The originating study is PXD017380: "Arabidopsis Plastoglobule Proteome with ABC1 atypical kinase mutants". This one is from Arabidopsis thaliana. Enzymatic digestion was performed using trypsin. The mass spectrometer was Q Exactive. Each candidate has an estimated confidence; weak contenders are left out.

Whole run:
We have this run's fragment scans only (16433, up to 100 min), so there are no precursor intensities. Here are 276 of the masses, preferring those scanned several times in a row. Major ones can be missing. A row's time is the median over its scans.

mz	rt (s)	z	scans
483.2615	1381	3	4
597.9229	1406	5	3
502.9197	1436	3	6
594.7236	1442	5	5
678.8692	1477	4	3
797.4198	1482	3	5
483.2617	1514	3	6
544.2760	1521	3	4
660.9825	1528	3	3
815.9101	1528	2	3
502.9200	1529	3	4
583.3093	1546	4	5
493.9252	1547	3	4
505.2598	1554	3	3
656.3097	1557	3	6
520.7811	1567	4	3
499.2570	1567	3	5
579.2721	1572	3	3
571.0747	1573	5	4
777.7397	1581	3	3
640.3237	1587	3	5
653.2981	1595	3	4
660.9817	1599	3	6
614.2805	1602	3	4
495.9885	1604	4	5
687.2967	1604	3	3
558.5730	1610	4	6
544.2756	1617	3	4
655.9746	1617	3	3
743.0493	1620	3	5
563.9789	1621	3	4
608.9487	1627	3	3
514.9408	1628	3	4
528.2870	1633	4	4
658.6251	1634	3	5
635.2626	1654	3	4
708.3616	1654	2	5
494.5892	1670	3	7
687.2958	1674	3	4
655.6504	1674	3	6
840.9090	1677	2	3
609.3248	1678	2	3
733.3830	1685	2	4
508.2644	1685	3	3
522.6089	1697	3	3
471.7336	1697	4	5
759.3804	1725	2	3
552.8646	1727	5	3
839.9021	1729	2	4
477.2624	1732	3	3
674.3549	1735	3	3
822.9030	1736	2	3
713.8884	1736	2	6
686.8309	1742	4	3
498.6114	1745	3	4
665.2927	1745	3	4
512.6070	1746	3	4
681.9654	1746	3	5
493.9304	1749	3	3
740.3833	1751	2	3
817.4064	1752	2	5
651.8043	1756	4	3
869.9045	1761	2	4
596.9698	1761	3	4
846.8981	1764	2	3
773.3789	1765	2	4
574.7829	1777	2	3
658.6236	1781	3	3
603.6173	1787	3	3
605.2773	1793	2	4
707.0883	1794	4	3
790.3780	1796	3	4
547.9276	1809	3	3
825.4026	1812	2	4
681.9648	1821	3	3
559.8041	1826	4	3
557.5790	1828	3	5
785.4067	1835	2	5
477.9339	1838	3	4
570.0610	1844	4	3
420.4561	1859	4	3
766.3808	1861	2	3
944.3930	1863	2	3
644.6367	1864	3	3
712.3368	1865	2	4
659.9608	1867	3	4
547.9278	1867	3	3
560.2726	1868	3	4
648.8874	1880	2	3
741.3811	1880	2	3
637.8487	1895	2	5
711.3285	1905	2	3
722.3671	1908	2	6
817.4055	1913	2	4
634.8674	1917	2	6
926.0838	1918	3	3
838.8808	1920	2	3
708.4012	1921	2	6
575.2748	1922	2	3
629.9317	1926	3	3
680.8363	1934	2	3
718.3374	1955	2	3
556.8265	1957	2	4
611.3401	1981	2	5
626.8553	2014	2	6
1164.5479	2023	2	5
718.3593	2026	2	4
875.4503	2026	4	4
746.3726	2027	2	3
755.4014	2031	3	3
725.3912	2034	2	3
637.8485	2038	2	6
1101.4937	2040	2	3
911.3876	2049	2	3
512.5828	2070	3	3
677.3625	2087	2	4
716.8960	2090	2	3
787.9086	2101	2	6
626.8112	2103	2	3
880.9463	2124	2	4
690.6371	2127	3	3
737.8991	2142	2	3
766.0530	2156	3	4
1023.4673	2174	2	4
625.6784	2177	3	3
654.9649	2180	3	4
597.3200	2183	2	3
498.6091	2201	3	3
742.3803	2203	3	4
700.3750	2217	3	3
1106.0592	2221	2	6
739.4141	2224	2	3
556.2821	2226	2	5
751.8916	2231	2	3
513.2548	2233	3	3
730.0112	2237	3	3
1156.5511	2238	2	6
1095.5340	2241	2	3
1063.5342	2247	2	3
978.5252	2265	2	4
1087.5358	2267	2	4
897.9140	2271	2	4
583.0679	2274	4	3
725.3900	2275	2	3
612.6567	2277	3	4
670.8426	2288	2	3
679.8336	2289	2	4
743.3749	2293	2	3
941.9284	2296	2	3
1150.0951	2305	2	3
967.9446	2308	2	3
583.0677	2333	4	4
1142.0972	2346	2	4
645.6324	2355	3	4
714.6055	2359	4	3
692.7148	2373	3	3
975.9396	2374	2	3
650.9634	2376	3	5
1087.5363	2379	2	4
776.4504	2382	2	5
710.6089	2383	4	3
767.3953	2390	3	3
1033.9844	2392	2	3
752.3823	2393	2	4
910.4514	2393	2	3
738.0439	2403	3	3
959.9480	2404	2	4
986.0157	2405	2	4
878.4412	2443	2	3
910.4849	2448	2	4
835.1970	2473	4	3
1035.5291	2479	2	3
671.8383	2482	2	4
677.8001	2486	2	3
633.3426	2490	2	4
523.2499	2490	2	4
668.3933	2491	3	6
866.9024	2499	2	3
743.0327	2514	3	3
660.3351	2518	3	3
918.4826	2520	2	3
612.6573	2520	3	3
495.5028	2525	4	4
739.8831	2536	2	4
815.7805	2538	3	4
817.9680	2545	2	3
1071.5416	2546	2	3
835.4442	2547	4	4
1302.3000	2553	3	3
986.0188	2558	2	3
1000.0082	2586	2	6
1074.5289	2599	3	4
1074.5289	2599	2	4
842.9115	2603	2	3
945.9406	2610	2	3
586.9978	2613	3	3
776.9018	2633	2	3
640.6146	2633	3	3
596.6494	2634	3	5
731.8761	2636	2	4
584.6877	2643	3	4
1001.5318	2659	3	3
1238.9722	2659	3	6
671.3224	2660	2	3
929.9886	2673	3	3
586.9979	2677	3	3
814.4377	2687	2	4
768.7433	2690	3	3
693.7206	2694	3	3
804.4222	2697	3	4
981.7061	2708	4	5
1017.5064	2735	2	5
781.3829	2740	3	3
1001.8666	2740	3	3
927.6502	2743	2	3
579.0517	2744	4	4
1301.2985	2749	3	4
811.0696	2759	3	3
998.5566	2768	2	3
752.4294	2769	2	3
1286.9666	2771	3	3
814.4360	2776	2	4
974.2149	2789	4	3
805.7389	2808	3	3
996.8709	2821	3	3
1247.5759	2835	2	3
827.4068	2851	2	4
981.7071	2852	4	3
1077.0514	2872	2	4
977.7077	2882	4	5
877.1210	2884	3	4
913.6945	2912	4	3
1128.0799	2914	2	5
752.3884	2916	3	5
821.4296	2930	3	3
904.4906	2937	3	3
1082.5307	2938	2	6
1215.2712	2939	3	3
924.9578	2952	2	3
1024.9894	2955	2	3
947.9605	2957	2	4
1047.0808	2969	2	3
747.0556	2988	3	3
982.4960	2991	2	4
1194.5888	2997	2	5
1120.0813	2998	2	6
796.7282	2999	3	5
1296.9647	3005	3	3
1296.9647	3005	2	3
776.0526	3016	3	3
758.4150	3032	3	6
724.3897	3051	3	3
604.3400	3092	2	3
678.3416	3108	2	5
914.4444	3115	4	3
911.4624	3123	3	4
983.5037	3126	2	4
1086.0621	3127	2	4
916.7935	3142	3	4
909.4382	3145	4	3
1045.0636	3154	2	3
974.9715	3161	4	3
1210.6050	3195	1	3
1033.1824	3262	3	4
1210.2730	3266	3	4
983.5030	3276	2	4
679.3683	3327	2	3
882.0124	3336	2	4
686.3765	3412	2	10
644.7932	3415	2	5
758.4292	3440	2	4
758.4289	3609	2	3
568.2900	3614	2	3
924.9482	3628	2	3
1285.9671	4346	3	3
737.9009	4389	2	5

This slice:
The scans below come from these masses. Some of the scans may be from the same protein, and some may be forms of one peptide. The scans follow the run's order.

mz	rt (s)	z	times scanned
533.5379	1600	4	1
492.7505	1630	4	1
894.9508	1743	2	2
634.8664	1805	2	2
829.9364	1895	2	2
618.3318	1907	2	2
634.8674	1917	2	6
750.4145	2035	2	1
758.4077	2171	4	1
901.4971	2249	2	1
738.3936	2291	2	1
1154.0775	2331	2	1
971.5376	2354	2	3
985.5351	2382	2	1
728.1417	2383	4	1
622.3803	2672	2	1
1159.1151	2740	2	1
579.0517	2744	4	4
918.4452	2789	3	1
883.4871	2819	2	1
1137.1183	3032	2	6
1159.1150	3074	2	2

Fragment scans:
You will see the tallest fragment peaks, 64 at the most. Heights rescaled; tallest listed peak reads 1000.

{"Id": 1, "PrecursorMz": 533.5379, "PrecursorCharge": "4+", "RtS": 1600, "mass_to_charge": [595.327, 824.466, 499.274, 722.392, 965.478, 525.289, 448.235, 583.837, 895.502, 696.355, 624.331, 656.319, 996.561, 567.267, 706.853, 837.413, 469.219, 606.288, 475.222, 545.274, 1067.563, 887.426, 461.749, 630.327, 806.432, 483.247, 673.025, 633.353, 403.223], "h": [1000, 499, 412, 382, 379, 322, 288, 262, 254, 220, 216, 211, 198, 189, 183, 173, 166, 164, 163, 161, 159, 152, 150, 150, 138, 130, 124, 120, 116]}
Leading candidate: FSKPYVDQVATATKPHVDK
ID confidence: 90%
Source protein: Uncharacterized protein (C24_LOCUS8676, A0A5S9X107)
Fragment matches: 475.222 is PYVD internal; 483.247 is b8++; 525.289 is y10-H2O++; 583.837 is y11++; 595.327 is y5; 606.288 is b5-NH3; 696.355 is b13-NH3++; 722.392 is b6; 824.466 is y7; 837.413 is b7; 895.502 is y8; 965.478 is b8; 996.561 is y9; 1067.563 is y10

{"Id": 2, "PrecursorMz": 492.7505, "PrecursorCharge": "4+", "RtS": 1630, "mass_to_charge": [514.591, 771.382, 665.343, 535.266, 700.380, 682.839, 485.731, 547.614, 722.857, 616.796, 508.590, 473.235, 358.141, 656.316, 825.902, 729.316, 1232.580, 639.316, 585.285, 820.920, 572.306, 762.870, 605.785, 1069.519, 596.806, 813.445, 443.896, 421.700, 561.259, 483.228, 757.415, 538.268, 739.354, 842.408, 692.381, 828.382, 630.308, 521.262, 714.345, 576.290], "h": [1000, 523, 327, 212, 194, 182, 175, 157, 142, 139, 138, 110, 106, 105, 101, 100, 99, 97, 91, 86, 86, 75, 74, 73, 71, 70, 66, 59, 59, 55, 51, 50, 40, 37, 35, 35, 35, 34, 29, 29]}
Leading candidate: NNVVPDHNQHIQVYYK
ID confidence: 99%
Source protein: Dolichyl-diphosphooligosaccharide--protein glycosyltransferase subunit 1A (OST1A, Q9SFX3)
Fragment matches: 443.896 is y10+++; 473.235 is y3; 514.591 is y12+++; 547.614 is y13+++; 572.306 is y4; 596.806 is y9++; 639.316 is b6; 665.343 is y10++; 700.380 is y5; 714.345 is y11-NH3++; 722.857 is y11++; 762.870 is y12-NH3++; 771.382 is y12++; 813.445 is y6; 820.920 is y13++

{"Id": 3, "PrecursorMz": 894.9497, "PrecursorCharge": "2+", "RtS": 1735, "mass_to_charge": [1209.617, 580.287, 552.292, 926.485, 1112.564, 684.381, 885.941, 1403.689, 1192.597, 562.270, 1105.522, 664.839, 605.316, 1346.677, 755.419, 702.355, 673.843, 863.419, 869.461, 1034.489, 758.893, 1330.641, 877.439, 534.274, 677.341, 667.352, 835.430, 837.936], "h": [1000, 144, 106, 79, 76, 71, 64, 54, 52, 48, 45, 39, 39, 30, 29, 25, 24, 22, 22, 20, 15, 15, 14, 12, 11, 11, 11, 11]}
Leading candidate: TPPRGTGASTWPYQNR
ID confidence: 90%
Source protein: hypothetical protein (AT9943_LOCUS10917, A0A7G2EPU8)
Fragment matches: 580.287 is y4; 605.316 is b12++; 667.352 is b7; 677.341 is y5; 835.430 is y15-H2O++; 863.419 is y6; 885.941 is p-H2O++; 926.485 is b10; 1034.489 is y8-NH3; 1105.522 is y9-NH3; 1112.564 is b11; 1192.597 is b12-NH3; 1209.617 is b12

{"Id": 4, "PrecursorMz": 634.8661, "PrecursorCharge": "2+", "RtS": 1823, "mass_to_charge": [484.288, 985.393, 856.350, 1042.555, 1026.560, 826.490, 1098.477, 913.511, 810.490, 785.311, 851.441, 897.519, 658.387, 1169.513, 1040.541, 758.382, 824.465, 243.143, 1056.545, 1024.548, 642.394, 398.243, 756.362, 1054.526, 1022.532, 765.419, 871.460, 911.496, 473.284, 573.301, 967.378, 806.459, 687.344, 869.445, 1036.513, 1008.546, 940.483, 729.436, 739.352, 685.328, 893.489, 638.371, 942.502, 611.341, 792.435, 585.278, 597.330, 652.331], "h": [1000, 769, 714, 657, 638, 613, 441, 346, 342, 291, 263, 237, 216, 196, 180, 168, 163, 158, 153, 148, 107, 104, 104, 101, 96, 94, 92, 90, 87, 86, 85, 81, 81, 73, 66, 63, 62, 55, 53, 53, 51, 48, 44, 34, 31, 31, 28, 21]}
Leading candidate: LIESPAP(ox)GIISR
ID confidence: 30%
Source protein: ATP synthase subunit alpha, chloroplastic (atpA, P56757), if the peptide is right
Fragment matches: 611.341 is b6; 658.387 is y6; 729.436 is y7; 826.490 is y8; 913.511 is y9; 1024.548 is y10-H2O; 1042.555 is y10

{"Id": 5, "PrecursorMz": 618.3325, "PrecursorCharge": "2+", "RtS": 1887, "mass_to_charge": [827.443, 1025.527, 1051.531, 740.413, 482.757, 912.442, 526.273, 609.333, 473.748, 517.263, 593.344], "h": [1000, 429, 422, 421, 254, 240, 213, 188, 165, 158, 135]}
Leading candidate: ALSHSFTVFAR
ID confidence: 99%
Source protein: Histidinol dehydrogenase, chloroplastic (HISN8, Q9C5U8)
Fragment matches: 473.748 is y8-H2O++; 482.757 is y8++; 517.263 is y9-H2O++; 526.273 is y9++; 593.344 is y5; 609.333 is p-H2O++; 740.413 is y6; 827.443 is y7; 1051.531 is y9

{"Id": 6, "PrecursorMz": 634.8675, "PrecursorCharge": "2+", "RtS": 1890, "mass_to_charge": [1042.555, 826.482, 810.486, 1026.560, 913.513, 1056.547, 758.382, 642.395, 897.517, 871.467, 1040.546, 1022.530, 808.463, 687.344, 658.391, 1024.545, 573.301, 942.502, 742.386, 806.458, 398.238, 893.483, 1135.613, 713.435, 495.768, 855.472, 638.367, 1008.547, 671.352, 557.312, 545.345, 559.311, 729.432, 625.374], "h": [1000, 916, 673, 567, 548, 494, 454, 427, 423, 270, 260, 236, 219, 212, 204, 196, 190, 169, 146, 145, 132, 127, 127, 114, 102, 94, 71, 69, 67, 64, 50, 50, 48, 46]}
Leading candidate: LIESPAP(ox)GIISR
ID confidence: 40%
Runners-up: LIESP(ox)APGIISR [35%]
Source protein: ATP synthase subunit alpha, chloroplastic (atpA, P56757), if the peptide is right
Fragment matches (first sequence): 545.345 is y5; 658.391 is y6; 729.432 is y7; 808.463 is y8-H2O; 826.482 is y8; 913.513 is y9; 1024.545 is y10-H2O; 1042.555 is y10

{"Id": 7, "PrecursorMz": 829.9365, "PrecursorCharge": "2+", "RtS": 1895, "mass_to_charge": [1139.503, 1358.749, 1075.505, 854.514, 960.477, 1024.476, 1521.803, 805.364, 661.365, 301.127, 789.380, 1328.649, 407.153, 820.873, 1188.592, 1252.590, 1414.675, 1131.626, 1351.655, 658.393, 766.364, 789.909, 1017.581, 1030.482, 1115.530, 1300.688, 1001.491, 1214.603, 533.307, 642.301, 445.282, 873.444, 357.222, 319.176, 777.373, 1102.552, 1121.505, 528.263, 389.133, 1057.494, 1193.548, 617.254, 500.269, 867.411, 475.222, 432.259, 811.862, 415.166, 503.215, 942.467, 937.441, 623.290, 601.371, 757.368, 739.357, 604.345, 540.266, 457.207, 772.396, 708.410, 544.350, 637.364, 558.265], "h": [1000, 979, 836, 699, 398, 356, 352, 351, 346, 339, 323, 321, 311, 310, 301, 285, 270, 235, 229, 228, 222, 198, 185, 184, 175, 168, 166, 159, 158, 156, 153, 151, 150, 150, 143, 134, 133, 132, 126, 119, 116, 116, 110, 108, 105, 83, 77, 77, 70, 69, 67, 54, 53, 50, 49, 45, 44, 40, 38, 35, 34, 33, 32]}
Leading candidate: HYGGINYPVGGVGGIAK
ID confidence: 99%
Source protein: Prolycopene isomerase, chloroplastic (CRTISO, Q9M9Y8)
Fragment matches: 301.127 is b2; 445.282 is y5; 528.263 is b5; 544.350 is y6; 558.265 is b11++; 601.371 is y7; 642.301 is b6; 658.393 is y8; 777.373 is a7; 805.364 is b7; 854.514 is y10; 1001.491 is b9; 1017.581 is y11; 1115.530 is b11; 1131.626 is y12; 1214.603 is b12; 1328.649 is b14; 1358.749 is y15; 1521.803 is y16

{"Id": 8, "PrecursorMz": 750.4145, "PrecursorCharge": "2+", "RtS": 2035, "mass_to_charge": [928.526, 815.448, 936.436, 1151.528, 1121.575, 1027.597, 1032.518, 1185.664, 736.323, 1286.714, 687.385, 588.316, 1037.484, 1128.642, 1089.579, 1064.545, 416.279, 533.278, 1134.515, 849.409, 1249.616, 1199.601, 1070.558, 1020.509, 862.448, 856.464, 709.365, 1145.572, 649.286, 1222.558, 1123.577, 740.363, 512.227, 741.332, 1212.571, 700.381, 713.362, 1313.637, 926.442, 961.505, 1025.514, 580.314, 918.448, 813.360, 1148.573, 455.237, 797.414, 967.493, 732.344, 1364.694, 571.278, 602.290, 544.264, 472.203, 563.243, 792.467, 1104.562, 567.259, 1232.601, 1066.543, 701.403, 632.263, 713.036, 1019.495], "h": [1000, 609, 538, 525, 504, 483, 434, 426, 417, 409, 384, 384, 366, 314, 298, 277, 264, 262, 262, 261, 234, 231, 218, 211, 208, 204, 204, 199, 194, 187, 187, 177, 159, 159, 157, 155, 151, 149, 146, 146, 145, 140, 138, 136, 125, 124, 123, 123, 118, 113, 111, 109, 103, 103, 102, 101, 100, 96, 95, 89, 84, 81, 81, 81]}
Leading candidate: VNTGTVLQVGDGIAR
ID confidence: 99%
Source protein: ATP synthase subunit alpha, chloroplastic (atpA, P56757)
Fragment matches: 571.278 is y6-NH3; 588.316 is y6; 687.385 is y7; 815.448 is y8; 928.526 is y9; 1027.597 is y10; 1066.543 is b11-H2O; 1123.577 is b12-H2O; 1128.642 is y11; 1185.664 is y12; 1286.714 is y13

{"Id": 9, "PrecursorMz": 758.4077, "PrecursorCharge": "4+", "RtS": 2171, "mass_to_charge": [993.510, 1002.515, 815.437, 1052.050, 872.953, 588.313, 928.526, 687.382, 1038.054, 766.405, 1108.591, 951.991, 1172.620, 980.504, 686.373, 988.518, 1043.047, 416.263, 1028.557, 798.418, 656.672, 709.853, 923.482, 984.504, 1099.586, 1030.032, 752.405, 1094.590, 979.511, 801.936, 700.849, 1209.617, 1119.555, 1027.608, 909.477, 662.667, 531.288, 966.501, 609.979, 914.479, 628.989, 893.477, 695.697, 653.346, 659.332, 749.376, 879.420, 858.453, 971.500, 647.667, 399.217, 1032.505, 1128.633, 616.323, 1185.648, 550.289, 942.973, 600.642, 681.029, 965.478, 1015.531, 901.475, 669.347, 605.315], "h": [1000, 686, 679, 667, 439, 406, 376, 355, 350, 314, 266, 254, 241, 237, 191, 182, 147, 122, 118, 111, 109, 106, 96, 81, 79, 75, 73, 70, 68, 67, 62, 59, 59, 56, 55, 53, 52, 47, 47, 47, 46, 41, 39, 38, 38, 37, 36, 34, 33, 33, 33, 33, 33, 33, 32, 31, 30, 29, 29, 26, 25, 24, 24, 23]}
Relative to scan 8, this peptide measures about 1530.79 Da heavier. The peaks in common include that scan's y6, y7, y8, y9, y11 and y12.
Leading candidate: ERIEQYNREVTIVNTGTVLQVGDGIAR
ID confidence: 99%
Source protein: ATP synthase subunit alpha, chloroplastic (atpA, P56757)
Fragment matches: 399.217 is y8-H2O++; 416.263 is y4; 531.288 is y5; 588.313 is y6; 659.332 is b10++; 687.382 is y7; 700.849 is b11-H2O++; 709.853 is b11++; 766.405 is b12++; 798.418 is y8-NH3; 815.437 is y8; 872.953 is b14++; 914.479 is b15-H2O++; 923.482 is b15++; 928.526 is y9; 951.991 is b16++; 993.510 is b17-H2O++; 1002.515 is b17++; 1043.047 is b18-H2O++; 1052.050 is b18++; 1099.586 is b19-H2O++; 1108.591 is b19++; 1128.633 is y11; 1172.620 is b20++; 1185.648 is y12

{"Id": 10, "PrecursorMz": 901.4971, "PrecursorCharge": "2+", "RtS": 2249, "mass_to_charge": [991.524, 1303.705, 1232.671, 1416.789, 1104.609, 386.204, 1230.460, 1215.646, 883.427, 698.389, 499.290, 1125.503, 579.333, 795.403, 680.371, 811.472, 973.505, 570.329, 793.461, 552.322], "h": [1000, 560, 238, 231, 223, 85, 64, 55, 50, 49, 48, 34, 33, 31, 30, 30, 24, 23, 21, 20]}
Leading candidate: ATGRIAQIPVSEAYLGR
ID confidence: 90%
Source protein: a variant or close relative of ATP synthase subunit alpha, chloroplastic (atpA, P56757)
Fragment matches: 552.322 is b6-H2O; 570.329 is b6; 579.333 is y5; 698.389 is b7; 793.461 is b8-H2O; 795.403 is y7; 811.472 is b8; 973.505 is y9-H2O; 991.524 is y9; 1104.609 is y10; 1215.646 is y11-NH3; 1232.671 is y11; 1303.705 is y12; 1416.789 is y13

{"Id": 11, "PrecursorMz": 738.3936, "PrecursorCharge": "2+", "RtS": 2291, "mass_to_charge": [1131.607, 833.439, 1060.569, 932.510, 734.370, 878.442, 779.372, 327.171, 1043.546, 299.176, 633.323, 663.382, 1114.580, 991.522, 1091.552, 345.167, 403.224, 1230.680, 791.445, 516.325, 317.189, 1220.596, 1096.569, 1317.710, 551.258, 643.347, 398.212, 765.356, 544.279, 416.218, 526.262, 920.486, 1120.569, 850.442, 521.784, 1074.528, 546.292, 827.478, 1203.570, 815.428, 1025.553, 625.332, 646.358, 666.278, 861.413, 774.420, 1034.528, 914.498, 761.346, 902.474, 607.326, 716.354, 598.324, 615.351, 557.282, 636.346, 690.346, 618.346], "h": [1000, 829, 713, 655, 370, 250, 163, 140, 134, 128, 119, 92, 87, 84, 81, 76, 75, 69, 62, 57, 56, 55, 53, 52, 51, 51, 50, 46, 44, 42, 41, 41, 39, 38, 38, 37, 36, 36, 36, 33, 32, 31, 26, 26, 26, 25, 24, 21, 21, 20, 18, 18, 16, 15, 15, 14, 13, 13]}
Leading candidate: ASSVAQVVTSLQ(deam)ER
ID confidence: 95%
Source protein: ATP synthase subunit alpha, chloroplastic (atpA, P56757)
Fragment matches: 299.176 is VAQ internal; 327.171 is b4-H2O; 398.212 is b5-H2O; 416.218 is b5; 521.784 is y9-H2O++; 526.262 is b6-H2O; 544.279 is b6; 546.292 is y4; 607.326 is y11-NH3++; 615.351 is a7; 625.332 is b7-H2O; 633.323 is y5; 643.347 is b7; 716.354 is y6-H2O; 734.370 is y6; 815.428 is y7-H2O; 833.439 is y7; 914.498 is y8-H2O; 932.510 is y8; 1043.546 is y9-NH3; 1060.569 is y9; 1114.580 is y10-NH3; 1131.607 is y10; 1230.680 is y11; 1317.710 is y12

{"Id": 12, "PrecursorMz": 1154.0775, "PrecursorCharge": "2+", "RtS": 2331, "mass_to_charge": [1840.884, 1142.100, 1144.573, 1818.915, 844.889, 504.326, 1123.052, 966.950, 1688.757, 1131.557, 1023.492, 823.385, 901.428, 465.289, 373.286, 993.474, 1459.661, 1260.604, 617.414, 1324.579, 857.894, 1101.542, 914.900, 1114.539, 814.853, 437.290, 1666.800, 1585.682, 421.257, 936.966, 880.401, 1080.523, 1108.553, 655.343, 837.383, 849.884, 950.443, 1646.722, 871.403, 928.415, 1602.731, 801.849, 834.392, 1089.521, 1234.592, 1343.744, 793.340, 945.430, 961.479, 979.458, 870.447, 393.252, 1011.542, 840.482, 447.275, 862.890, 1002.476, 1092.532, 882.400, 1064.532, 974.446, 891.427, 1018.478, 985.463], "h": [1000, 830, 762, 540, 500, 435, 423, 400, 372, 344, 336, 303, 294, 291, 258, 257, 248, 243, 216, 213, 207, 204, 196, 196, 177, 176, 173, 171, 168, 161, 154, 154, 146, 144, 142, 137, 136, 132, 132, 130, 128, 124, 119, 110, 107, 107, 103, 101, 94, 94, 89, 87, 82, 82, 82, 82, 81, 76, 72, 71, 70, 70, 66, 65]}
Leading candidate: IITHPNFNGNTLDNDIMLIK with an aluminium ion in place of three protons (+23.958 Da); the site is not settled
ID confidence: 40%
Source protein: Trypsin (P00761, Sus scrofa), a common contaminant, if the peptide is right
Fragment matches: 373.286 is y3; 437.290 is a4; 447.275 is b4-H2O; 465.289 is b4; 504.326 is y4; 617.414 is y5; 870.447 is y7

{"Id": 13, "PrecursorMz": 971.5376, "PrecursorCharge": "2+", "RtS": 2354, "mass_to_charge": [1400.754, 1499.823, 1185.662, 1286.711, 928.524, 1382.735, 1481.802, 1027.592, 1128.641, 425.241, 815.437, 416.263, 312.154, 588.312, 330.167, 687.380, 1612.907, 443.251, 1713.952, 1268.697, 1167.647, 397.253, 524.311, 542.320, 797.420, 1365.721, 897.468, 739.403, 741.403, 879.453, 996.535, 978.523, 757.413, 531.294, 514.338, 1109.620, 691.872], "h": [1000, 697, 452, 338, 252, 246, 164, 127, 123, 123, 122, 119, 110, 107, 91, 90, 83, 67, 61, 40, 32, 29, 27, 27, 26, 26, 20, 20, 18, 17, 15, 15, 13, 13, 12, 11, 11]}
Compared with scan 8, this peptide measures about 442.25 Da heavier. Recurring here: that scan's y6, y7, y8, y9, y10, y11, y12 and y13.
Leading candidate: EVTIVNTGTVLQVGDGIAR
ID confidence: 99%
Source protein: ATP synthase subunit alpha, chloroplastic (atpA, P56757)
Fragment matches: 312.154 is b3-H2O; 330.167 is b3; 416.263 is y4; 425.241 is b4-H2O; 443.251 is b4; 524.311 is b5-H2O; 531.294 is y5; 542.320 is b5; 588.312 is y6; 687.380 is y7; 691.872 is y14-H2O++; 739.403 is b7-H2O; 741.403 is y15-H2O++; 757.413 is b7; 815.437 is y8; 897.468 is b9-H2O; 928.524 is y9; 996.535 is b10-H2O; 1027.592 is y10; 1109.620 is b11-H2O; 1128.641 is y11; 1167.647 is y12-H2O; 1185.662 is y12; 1268.697 is y13-H2O; 1286.711 is y13; 1382.735 is y14-H2O; 1400.754 is y14; 1481.802 is y15-H2O; 1499.823 is y15; 1612.907 is y16; 1713.952 is y17

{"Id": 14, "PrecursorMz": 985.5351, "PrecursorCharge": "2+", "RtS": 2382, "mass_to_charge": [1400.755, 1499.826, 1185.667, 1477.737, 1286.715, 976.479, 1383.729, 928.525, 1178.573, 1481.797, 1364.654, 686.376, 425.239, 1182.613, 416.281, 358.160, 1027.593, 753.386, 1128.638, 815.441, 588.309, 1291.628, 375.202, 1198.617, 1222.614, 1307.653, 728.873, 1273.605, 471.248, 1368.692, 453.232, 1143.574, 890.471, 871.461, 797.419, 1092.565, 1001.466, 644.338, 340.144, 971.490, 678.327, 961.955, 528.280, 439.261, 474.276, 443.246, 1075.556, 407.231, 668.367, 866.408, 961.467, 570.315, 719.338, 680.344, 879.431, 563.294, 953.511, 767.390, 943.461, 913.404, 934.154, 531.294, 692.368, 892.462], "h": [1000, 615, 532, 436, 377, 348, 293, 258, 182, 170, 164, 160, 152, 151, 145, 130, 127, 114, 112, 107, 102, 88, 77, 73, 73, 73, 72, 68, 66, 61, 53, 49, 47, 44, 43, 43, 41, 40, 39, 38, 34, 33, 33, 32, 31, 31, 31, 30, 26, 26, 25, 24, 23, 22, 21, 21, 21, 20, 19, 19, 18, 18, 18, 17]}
Relative to scan 13, this peptide measures about 28.00 Da heavier. Recurring here: scan 13's y8, y9, y10, y11, y12, y13, y14 and y15. Shifted by that mass: that scan's b3 to 358.160, b4 to 471.248, b5 to 570.315.
Leading candidate: (fo)-EVTIVNTGTVLQVGDGIAR
ID confidence: 75%
Runners-up: EVT(fo)IVNTGTVLQVGDGIAR [15%]
Source protein: ATP synthase subunit alpha, chloroplastic (atpA, P56757)
Fragment matches (first sequence): 358.160 is b3; 453.232 is b4-H2O; 471.248 is b4; 531.294 is y5; 570.315 is b5; 588.309 is y6; 692.368 is y14-NH3++; 767.390 is b7-H2O; 797.419 is y8-H2O; 815.441 is y8; 928.525 is y9; 943.461 is b9; 1027.593 is y10; 1128.638 is y11; 1185.667 is y12; 1286.715 is y13; 1383.729 is y14-NH3; 1400.755 is y14; 1481.797 is y15-H2O; 1499.826 is y15

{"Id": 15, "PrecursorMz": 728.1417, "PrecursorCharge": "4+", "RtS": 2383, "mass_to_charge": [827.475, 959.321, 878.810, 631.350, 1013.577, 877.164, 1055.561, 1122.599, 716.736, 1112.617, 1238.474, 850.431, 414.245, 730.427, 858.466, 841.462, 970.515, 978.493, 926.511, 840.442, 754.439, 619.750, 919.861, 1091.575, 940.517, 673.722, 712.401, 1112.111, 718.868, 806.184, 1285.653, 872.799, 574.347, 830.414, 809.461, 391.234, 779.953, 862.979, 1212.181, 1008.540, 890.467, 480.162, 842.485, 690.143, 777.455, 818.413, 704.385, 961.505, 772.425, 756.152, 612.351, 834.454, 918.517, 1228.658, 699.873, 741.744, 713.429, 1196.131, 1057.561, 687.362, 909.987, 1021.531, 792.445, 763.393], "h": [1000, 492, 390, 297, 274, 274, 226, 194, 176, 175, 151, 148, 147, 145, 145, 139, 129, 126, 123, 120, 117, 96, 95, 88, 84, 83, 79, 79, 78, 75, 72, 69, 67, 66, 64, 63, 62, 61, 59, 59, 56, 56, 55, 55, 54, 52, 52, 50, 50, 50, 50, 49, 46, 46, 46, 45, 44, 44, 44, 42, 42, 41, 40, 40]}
Leading candidate: M(ox)KPNSILGLSHGFLLGHLQSSGLDFPK
ID confidence: 90%
Runners-up: MKP(ox)NSILGLSHGFLLGHLQSSGLDFPK [5%]
Source protein: Ketol-acid reductoisomerase, chloroplastic (At3g58610, Q05758)
Fragment matches (first sequence): 391.234 is y3; 687.362 is b6; 699.873 is b13++; 741.744 is y21+++; 763.393 is y7; 840.442 is b24+++; 841.462 is b16++; 850.431 is y8; 858.466 is y16++; 878.810 is y25+++; 909.987 is b17++; 961.505 is y18-H2O++; 970.515 is y18++; 978.493 is y9; 1055.561 is y20++; 1057.561 is b10; 1091.575 is y10; 1112.111 is y21++; 1112.617 is y21++ iso1; 1212.181 is y23++; 1285.653 is y12

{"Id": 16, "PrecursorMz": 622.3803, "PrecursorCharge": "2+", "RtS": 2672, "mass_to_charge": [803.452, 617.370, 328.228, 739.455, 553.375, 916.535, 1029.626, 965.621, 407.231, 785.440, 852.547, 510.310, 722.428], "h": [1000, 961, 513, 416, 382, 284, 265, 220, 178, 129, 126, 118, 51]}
Leading candidate: TLLIWPLIM(ox)K
ID confidence: 99%
Source protein: hypothetical protein (AT9943_LOCUS10295, A0A7G2EIX0)
Fragment matches: 328.228 is b3; 407.231 is y3; 510.310 is LIWP internal; 553.375 is y5-CH4SO; 617.370 is y5; 739.455 is y6-CH4SO; 803.452 is y6; 916.535 is y7; 965.621 is y8-CH4SO; 1029.626 is y8

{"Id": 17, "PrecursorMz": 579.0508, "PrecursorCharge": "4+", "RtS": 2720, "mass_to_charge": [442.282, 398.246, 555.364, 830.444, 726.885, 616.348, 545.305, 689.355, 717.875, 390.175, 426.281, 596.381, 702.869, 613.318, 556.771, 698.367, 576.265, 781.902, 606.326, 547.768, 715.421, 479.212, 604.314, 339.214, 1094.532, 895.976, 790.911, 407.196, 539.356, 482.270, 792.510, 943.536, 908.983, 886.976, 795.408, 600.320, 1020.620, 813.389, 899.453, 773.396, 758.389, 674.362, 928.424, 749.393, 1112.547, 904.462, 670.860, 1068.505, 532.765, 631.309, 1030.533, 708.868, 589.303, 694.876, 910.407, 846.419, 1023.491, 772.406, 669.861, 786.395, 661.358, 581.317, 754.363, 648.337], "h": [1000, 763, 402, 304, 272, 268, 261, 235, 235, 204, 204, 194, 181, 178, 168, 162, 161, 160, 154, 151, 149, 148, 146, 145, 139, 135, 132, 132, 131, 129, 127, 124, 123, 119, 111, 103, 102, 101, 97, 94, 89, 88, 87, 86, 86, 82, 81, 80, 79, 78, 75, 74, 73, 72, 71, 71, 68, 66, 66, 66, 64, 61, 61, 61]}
Leading candidate: no peptide assigned

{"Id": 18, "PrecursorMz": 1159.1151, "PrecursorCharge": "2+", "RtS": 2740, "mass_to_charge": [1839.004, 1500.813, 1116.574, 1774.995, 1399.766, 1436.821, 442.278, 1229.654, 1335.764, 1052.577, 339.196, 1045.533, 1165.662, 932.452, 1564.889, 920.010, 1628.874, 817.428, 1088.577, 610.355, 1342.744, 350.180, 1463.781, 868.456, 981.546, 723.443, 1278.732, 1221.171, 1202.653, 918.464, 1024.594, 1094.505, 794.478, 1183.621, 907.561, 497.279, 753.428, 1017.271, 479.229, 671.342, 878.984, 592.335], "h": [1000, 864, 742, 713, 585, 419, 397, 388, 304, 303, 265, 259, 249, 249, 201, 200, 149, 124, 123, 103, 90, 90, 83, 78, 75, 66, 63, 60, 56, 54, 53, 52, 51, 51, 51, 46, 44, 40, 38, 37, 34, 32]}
Leading candidate: SVYEPLQTGLIAIDS(fo)M(ox)IPIGR
ID confidence: 90%
Source protein: ATP synthase subunit alpha, chloroplastic (atpA, P56757)
Fragment matches: 442.278 is y4; 610.355 is PLQTGL internal; 671.342 is b6-H2O; 753.428 is y7-CH4SO; 817.428 is y7; 868.456 is y8-CH4SO; 918.464 is b8; 920.010 is y17++; 932.452 is y8; 981.546 is y9-CH4SO; 1045.533 is y9; 1052.577 is y10-CH4SO; 1088.577 is b10; 1116.574 is y10; 1165.662 is y11-CH4SO; 1229.654 is y11; 1335.764 is y13-CH4SO; 1342.744 is y12; 1399.766 is y13; 1436.821 is y14-CH4SO; 1500.813 is b14; 1628.874 is y15; 1839.004 is y17

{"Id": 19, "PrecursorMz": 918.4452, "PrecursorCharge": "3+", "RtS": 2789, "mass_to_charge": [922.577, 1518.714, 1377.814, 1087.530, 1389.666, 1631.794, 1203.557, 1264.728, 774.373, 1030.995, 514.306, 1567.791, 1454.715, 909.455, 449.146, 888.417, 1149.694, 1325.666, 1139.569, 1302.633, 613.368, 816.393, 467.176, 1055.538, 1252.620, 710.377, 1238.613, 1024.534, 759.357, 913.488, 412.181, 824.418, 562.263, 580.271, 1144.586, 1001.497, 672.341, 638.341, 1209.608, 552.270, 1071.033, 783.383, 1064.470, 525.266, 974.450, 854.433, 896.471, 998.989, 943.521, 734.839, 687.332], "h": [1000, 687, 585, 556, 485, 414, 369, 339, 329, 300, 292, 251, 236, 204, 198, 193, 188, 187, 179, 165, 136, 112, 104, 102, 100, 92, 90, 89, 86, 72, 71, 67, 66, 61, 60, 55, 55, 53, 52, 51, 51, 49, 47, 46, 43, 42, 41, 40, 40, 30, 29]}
Leading candidate: SYSEIINESVIESVDSLNPFM(ox)HAR
ID confidence: 85%
Runners-up: SYSEIINESVIESVDSLNPFMH(ox)AR [10%]; SYSEIINESVIESVDSLNP(ox)FMHAR [5%]
Source protein: Ketol-acid reductoisomerase, chloroplastic (At3g58610, Q05758)
Fragment matches (first sequence): 467.176 is b4; 552.270 is a5; 580.271 is b5; 710.377 is y6-CH4SO; 774.373 is y6; 816.393 is y14++; 824.418 is y7-CH4SO; 888.417 is y7; 909.455 is y16++; 998.989 is y18-CH4SO++; 1001.497 is y8; 1024.534 is y9-CH4SO; 1030.995 is y18++; 1055.538 is y19-CH4SO++; 1087.530 is y19++; 1139.569 is y10-CH4SO; 1203.557 is y10; 1302.633 is y11; 1325.666 is y12-CH4SO; 1389.666 is y12; 1454.715 is y13-CH4SO; 1518.714 is y13; 1567.791 is y14-CH4SO; 1631.794 is y14

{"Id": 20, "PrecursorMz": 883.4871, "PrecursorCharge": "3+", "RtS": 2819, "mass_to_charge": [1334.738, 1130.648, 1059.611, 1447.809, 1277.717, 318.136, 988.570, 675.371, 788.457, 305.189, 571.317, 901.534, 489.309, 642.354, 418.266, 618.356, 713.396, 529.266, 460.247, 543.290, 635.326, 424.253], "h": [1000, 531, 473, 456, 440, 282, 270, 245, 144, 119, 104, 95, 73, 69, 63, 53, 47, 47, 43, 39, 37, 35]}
Leading candidate: FLQRNLTVYHVAFSALADLKDVK
ID confidence: 90%
Source protein: Pentatricopeptide repeat-containing protein At4g35850, mitochondrial (At4g35850, Q8VYR5)
Fragment matches: 489.309 is y4; 713.396 is b12-NH3++; 788.457 is y7; 901.534 is y8; 1059.611 is y10; 1130.648 is y20++; 1277.717 is y12

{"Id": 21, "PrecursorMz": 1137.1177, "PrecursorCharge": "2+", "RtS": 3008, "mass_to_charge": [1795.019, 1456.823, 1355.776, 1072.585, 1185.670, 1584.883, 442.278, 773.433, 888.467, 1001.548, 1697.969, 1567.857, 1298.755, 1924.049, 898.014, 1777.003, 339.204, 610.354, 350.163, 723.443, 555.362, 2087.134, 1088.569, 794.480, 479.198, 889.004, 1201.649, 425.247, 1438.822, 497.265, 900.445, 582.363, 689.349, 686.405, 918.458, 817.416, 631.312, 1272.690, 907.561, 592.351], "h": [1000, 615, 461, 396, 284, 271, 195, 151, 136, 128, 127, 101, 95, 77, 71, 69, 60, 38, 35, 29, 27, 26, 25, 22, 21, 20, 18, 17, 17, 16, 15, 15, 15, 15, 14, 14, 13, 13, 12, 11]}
Against scan 18, this peptide measures about 43.99 Da lighter. The peaks in common include scan 18's b8, b10 and y4. Shifted by that mass: that scan's y7 to 773.433, y8 to 888.467, y9 to 1001.548, y10 to 1072.585, y11 to 1185.670.
Leading candidate: SVYEPLQTGLIAIDSMIPIGR
ID confidence: 99%
Source protein: ATP synthase subunit alpha, chloroplastic (atpA, P56757)
Fragment matches: 339.204 is PLQ internal; 425.247 is y4-NH3; 442.278 is y4; 555.362 is y5; 610.354 is PLQTGL internal; 686.405 is y6; 689.349 is b6; 773.433 is y7; 817.416 is b7; 888.467 is y8; 889.004 is y17-H2O++; 898.014 is y17++; 900.445 is b8-H2O; 918.458 is b8; 1001.548 is y9; 1072.585 is y10; 1088.569 is b10; 1185.670 is y11; 1201.649 is b11; 1272.690 is b12; 1298.755 is y12; 1355.776 is y13; 1438.822 is y14-H2O; 1456.823 is y14; 1567.857 is y15-NH3; 1584.883 is y15; 1697.969 is y16; 1777.003 is y17-H2O; 1795.019 is y17; 1924.049 is y18; 2087.134 is y19

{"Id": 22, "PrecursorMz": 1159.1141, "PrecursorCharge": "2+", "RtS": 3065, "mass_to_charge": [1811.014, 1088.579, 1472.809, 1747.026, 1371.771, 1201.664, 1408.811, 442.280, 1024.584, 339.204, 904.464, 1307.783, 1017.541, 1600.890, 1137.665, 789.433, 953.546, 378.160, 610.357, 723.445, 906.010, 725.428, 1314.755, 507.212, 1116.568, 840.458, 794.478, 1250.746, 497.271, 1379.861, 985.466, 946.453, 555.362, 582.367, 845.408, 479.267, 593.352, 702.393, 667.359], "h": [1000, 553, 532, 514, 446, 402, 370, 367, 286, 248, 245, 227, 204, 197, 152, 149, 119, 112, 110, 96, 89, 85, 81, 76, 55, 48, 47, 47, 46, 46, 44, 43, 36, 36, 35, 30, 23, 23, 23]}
Leading candidate: S(fo)VYEPLQTGLIAIDSM(ox)IPIGR
ID confidence: 60%
Runners-up: (fo)-SVYEPLQTGLIAIDSM(ox)IPIGR [25%]
Source protein: ATP synthase subunit alpha, chloroplastic (atpA, P56757)
Fragment matches (first sequence): 339.204 is PLQ internal; 378.160 is b3; 442.280 is y4; 497.271 is PLQTG internal; 507.212 is b4; 555.362 is y5; 610.357 is PLQTGL internal; 702.393 is y6; 725.428 is y7-CH4SO; 789.433 is y7; 840.458 is y8-CH4SO; 845.408 is b7; 904.464 is y8; 906.010 is y17++; 946.453 is b8; 953.546 is y9-CH4SO; 985.466 is b9-H2O; 1017.541 is y9; 1024.584 is y10-CH4SO; 1088.579 is y10; 1116.568 is b10; 1137.665 is y11-CH4SO; 1201.664 is y11; 1250.746 is y12-CH4SO; 1314.755 is y12; 1371.771 is y13; 1408.811 is y14-CH4SO; 1472.809 is y14; 1600.890 is y15; 1747.026 is y17-CH4SO; 1811.014 is y17

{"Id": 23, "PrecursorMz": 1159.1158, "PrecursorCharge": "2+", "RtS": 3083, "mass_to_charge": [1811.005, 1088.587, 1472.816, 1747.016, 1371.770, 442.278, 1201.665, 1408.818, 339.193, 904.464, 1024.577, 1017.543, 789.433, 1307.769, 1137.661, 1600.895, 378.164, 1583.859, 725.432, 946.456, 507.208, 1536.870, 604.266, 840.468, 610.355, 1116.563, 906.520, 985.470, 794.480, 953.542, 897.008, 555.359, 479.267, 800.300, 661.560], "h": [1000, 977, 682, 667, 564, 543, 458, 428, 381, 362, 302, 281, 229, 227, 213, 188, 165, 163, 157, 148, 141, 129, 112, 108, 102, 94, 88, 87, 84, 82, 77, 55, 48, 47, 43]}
Leading candidate: (fo)-SVYEPLQTGLIAIDSM(ox)IPIGR
ID confidence: 65%
Runners-up: S(fo)VYEPLQTGLIAIDSM(ox)IPIGR [25%]
Source protein: ATP synthase subunit alpha, chloroplastic (atpA, P56757)
Fragment matches (first sequence): 378.164 is b3; 442.278 is y4; 507.208 is b4; 555.359 is y5; 604.266 is b5; 610.355 is PLQTGL internal; 725.432 is y7-CH4SO; 789.433 is y7; 897.008 is y17-H2O++; 904.464 is y8; 946.456 is b8; 953.542 is y9-CH4SO; 985.470 is b9-H2O; 1017.543 is y9; 1024.577 is y10-CH4SO; 1088.587 is y10; 1116.563 is b10; 1137.661 is y11-CH4SO; 1201.665 is y11; 1307.769 is y13-CH4SO; 1371.770 is y13; 1408.818 is y14-CH4SO; 1472.816 is y14; 1536.870 is y15-CH4SO; 1583.859 is y15-NH3; 1600.895 is y15; 1747.016 is y17-CH4SO; 1811.005 is y17

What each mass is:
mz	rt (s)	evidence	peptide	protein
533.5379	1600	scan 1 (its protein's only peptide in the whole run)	FSKPYVDQVATATKPHVDK	Uncharacterized protein (A0A5S9X107) (rests on one peptide)
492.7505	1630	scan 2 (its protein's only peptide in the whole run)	NNVVPDHNQHIQVYYK	OST1A (rests on one peptide)
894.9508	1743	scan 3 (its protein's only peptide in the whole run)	TPPRGTGASTWPYQNR	hypothetical protein (A0A7G2EPU8) (rests on one peptide)
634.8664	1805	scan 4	LIESPAP(ox)GIISR (only a guess)	atpA, if the peptide is right
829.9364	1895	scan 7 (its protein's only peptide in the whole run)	HYGGINYPVGGVGGIAK	CRTISO (rests on one peptide)
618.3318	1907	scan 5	ALSHSFTVFAR	HISN8
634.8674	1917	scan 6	LIESPAP(ox)GIISR (only a guess)	atpA, if the peptide is right
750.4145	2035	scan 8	VNTGTVLQVGDGIAR	atpA
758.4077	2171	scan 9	ERIEQYNREVTIVNTGTVLQVGDGIAR	atpA
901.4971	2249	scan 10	ATGRIAQIPVSEAYLGR	a variant or close relative of atpA
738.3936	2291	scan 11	ASSVAQVVTSLQ(deam)ER	atpA
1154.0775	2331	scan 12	IITHPNFNGNTLDNDIMLIK plus an aluminium ion in place of three protons (+23.958 Da), site not determined (only a guess)	Trypsin (P00761) of Sus scrofa, a contaminant, if the peptide is right
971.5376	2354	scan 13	EVTIVNTGTVLQVGDGIAR	atpA
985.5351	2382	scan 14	(fo)-EVTIVNTGTVLQVGDGIAR (site uncertain)	atpA
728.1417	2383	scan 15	M(ox)KPNSILGLSHGFLLGHLQSSGLDFPK (site uncertain)	At3g58610
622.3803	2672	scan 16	TLLIWPLIM(ox)K	hypothetical protein (A0A7G2EIX0)
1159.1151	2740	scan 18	SVYEPLQTGLIAIDS(fo)M(ox)IPIGR	atpA
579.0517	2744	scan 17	unknown	-
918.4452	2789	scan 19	SYSEIINESVIESVDSLNPFM(ox)HAR (site uncertain)	At3g58610
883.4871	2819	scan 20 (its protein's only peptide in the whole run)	FLQRNLTVYHVAFSALADLKDVK	At4g35850 (rests on one peptide)
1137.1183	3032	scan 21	SVYEPLQTGLIAIDSMIPIGR	atpA
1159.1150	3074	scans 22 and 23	(fo)-SVYEPLQTGLIAIDSM(ox)IPIGR (site uncertain)	atpA

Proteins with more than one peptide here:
- Scans 8, 9, 10, 11, 13, 14, 18, 21, 22 and 23: 6 peptides of ATP synthase subunit alpha, chloroplastic (atpA, P56757) or of its close relatives. Scans 4 and 6 may belong here too.
- Scans 15 and 19: 2 peptides of Ketol-acid reductoisomerase, chloroplastic (At3g58610, Q05758). These scans cover residues 210-236 and 479-502 of its 591 residues.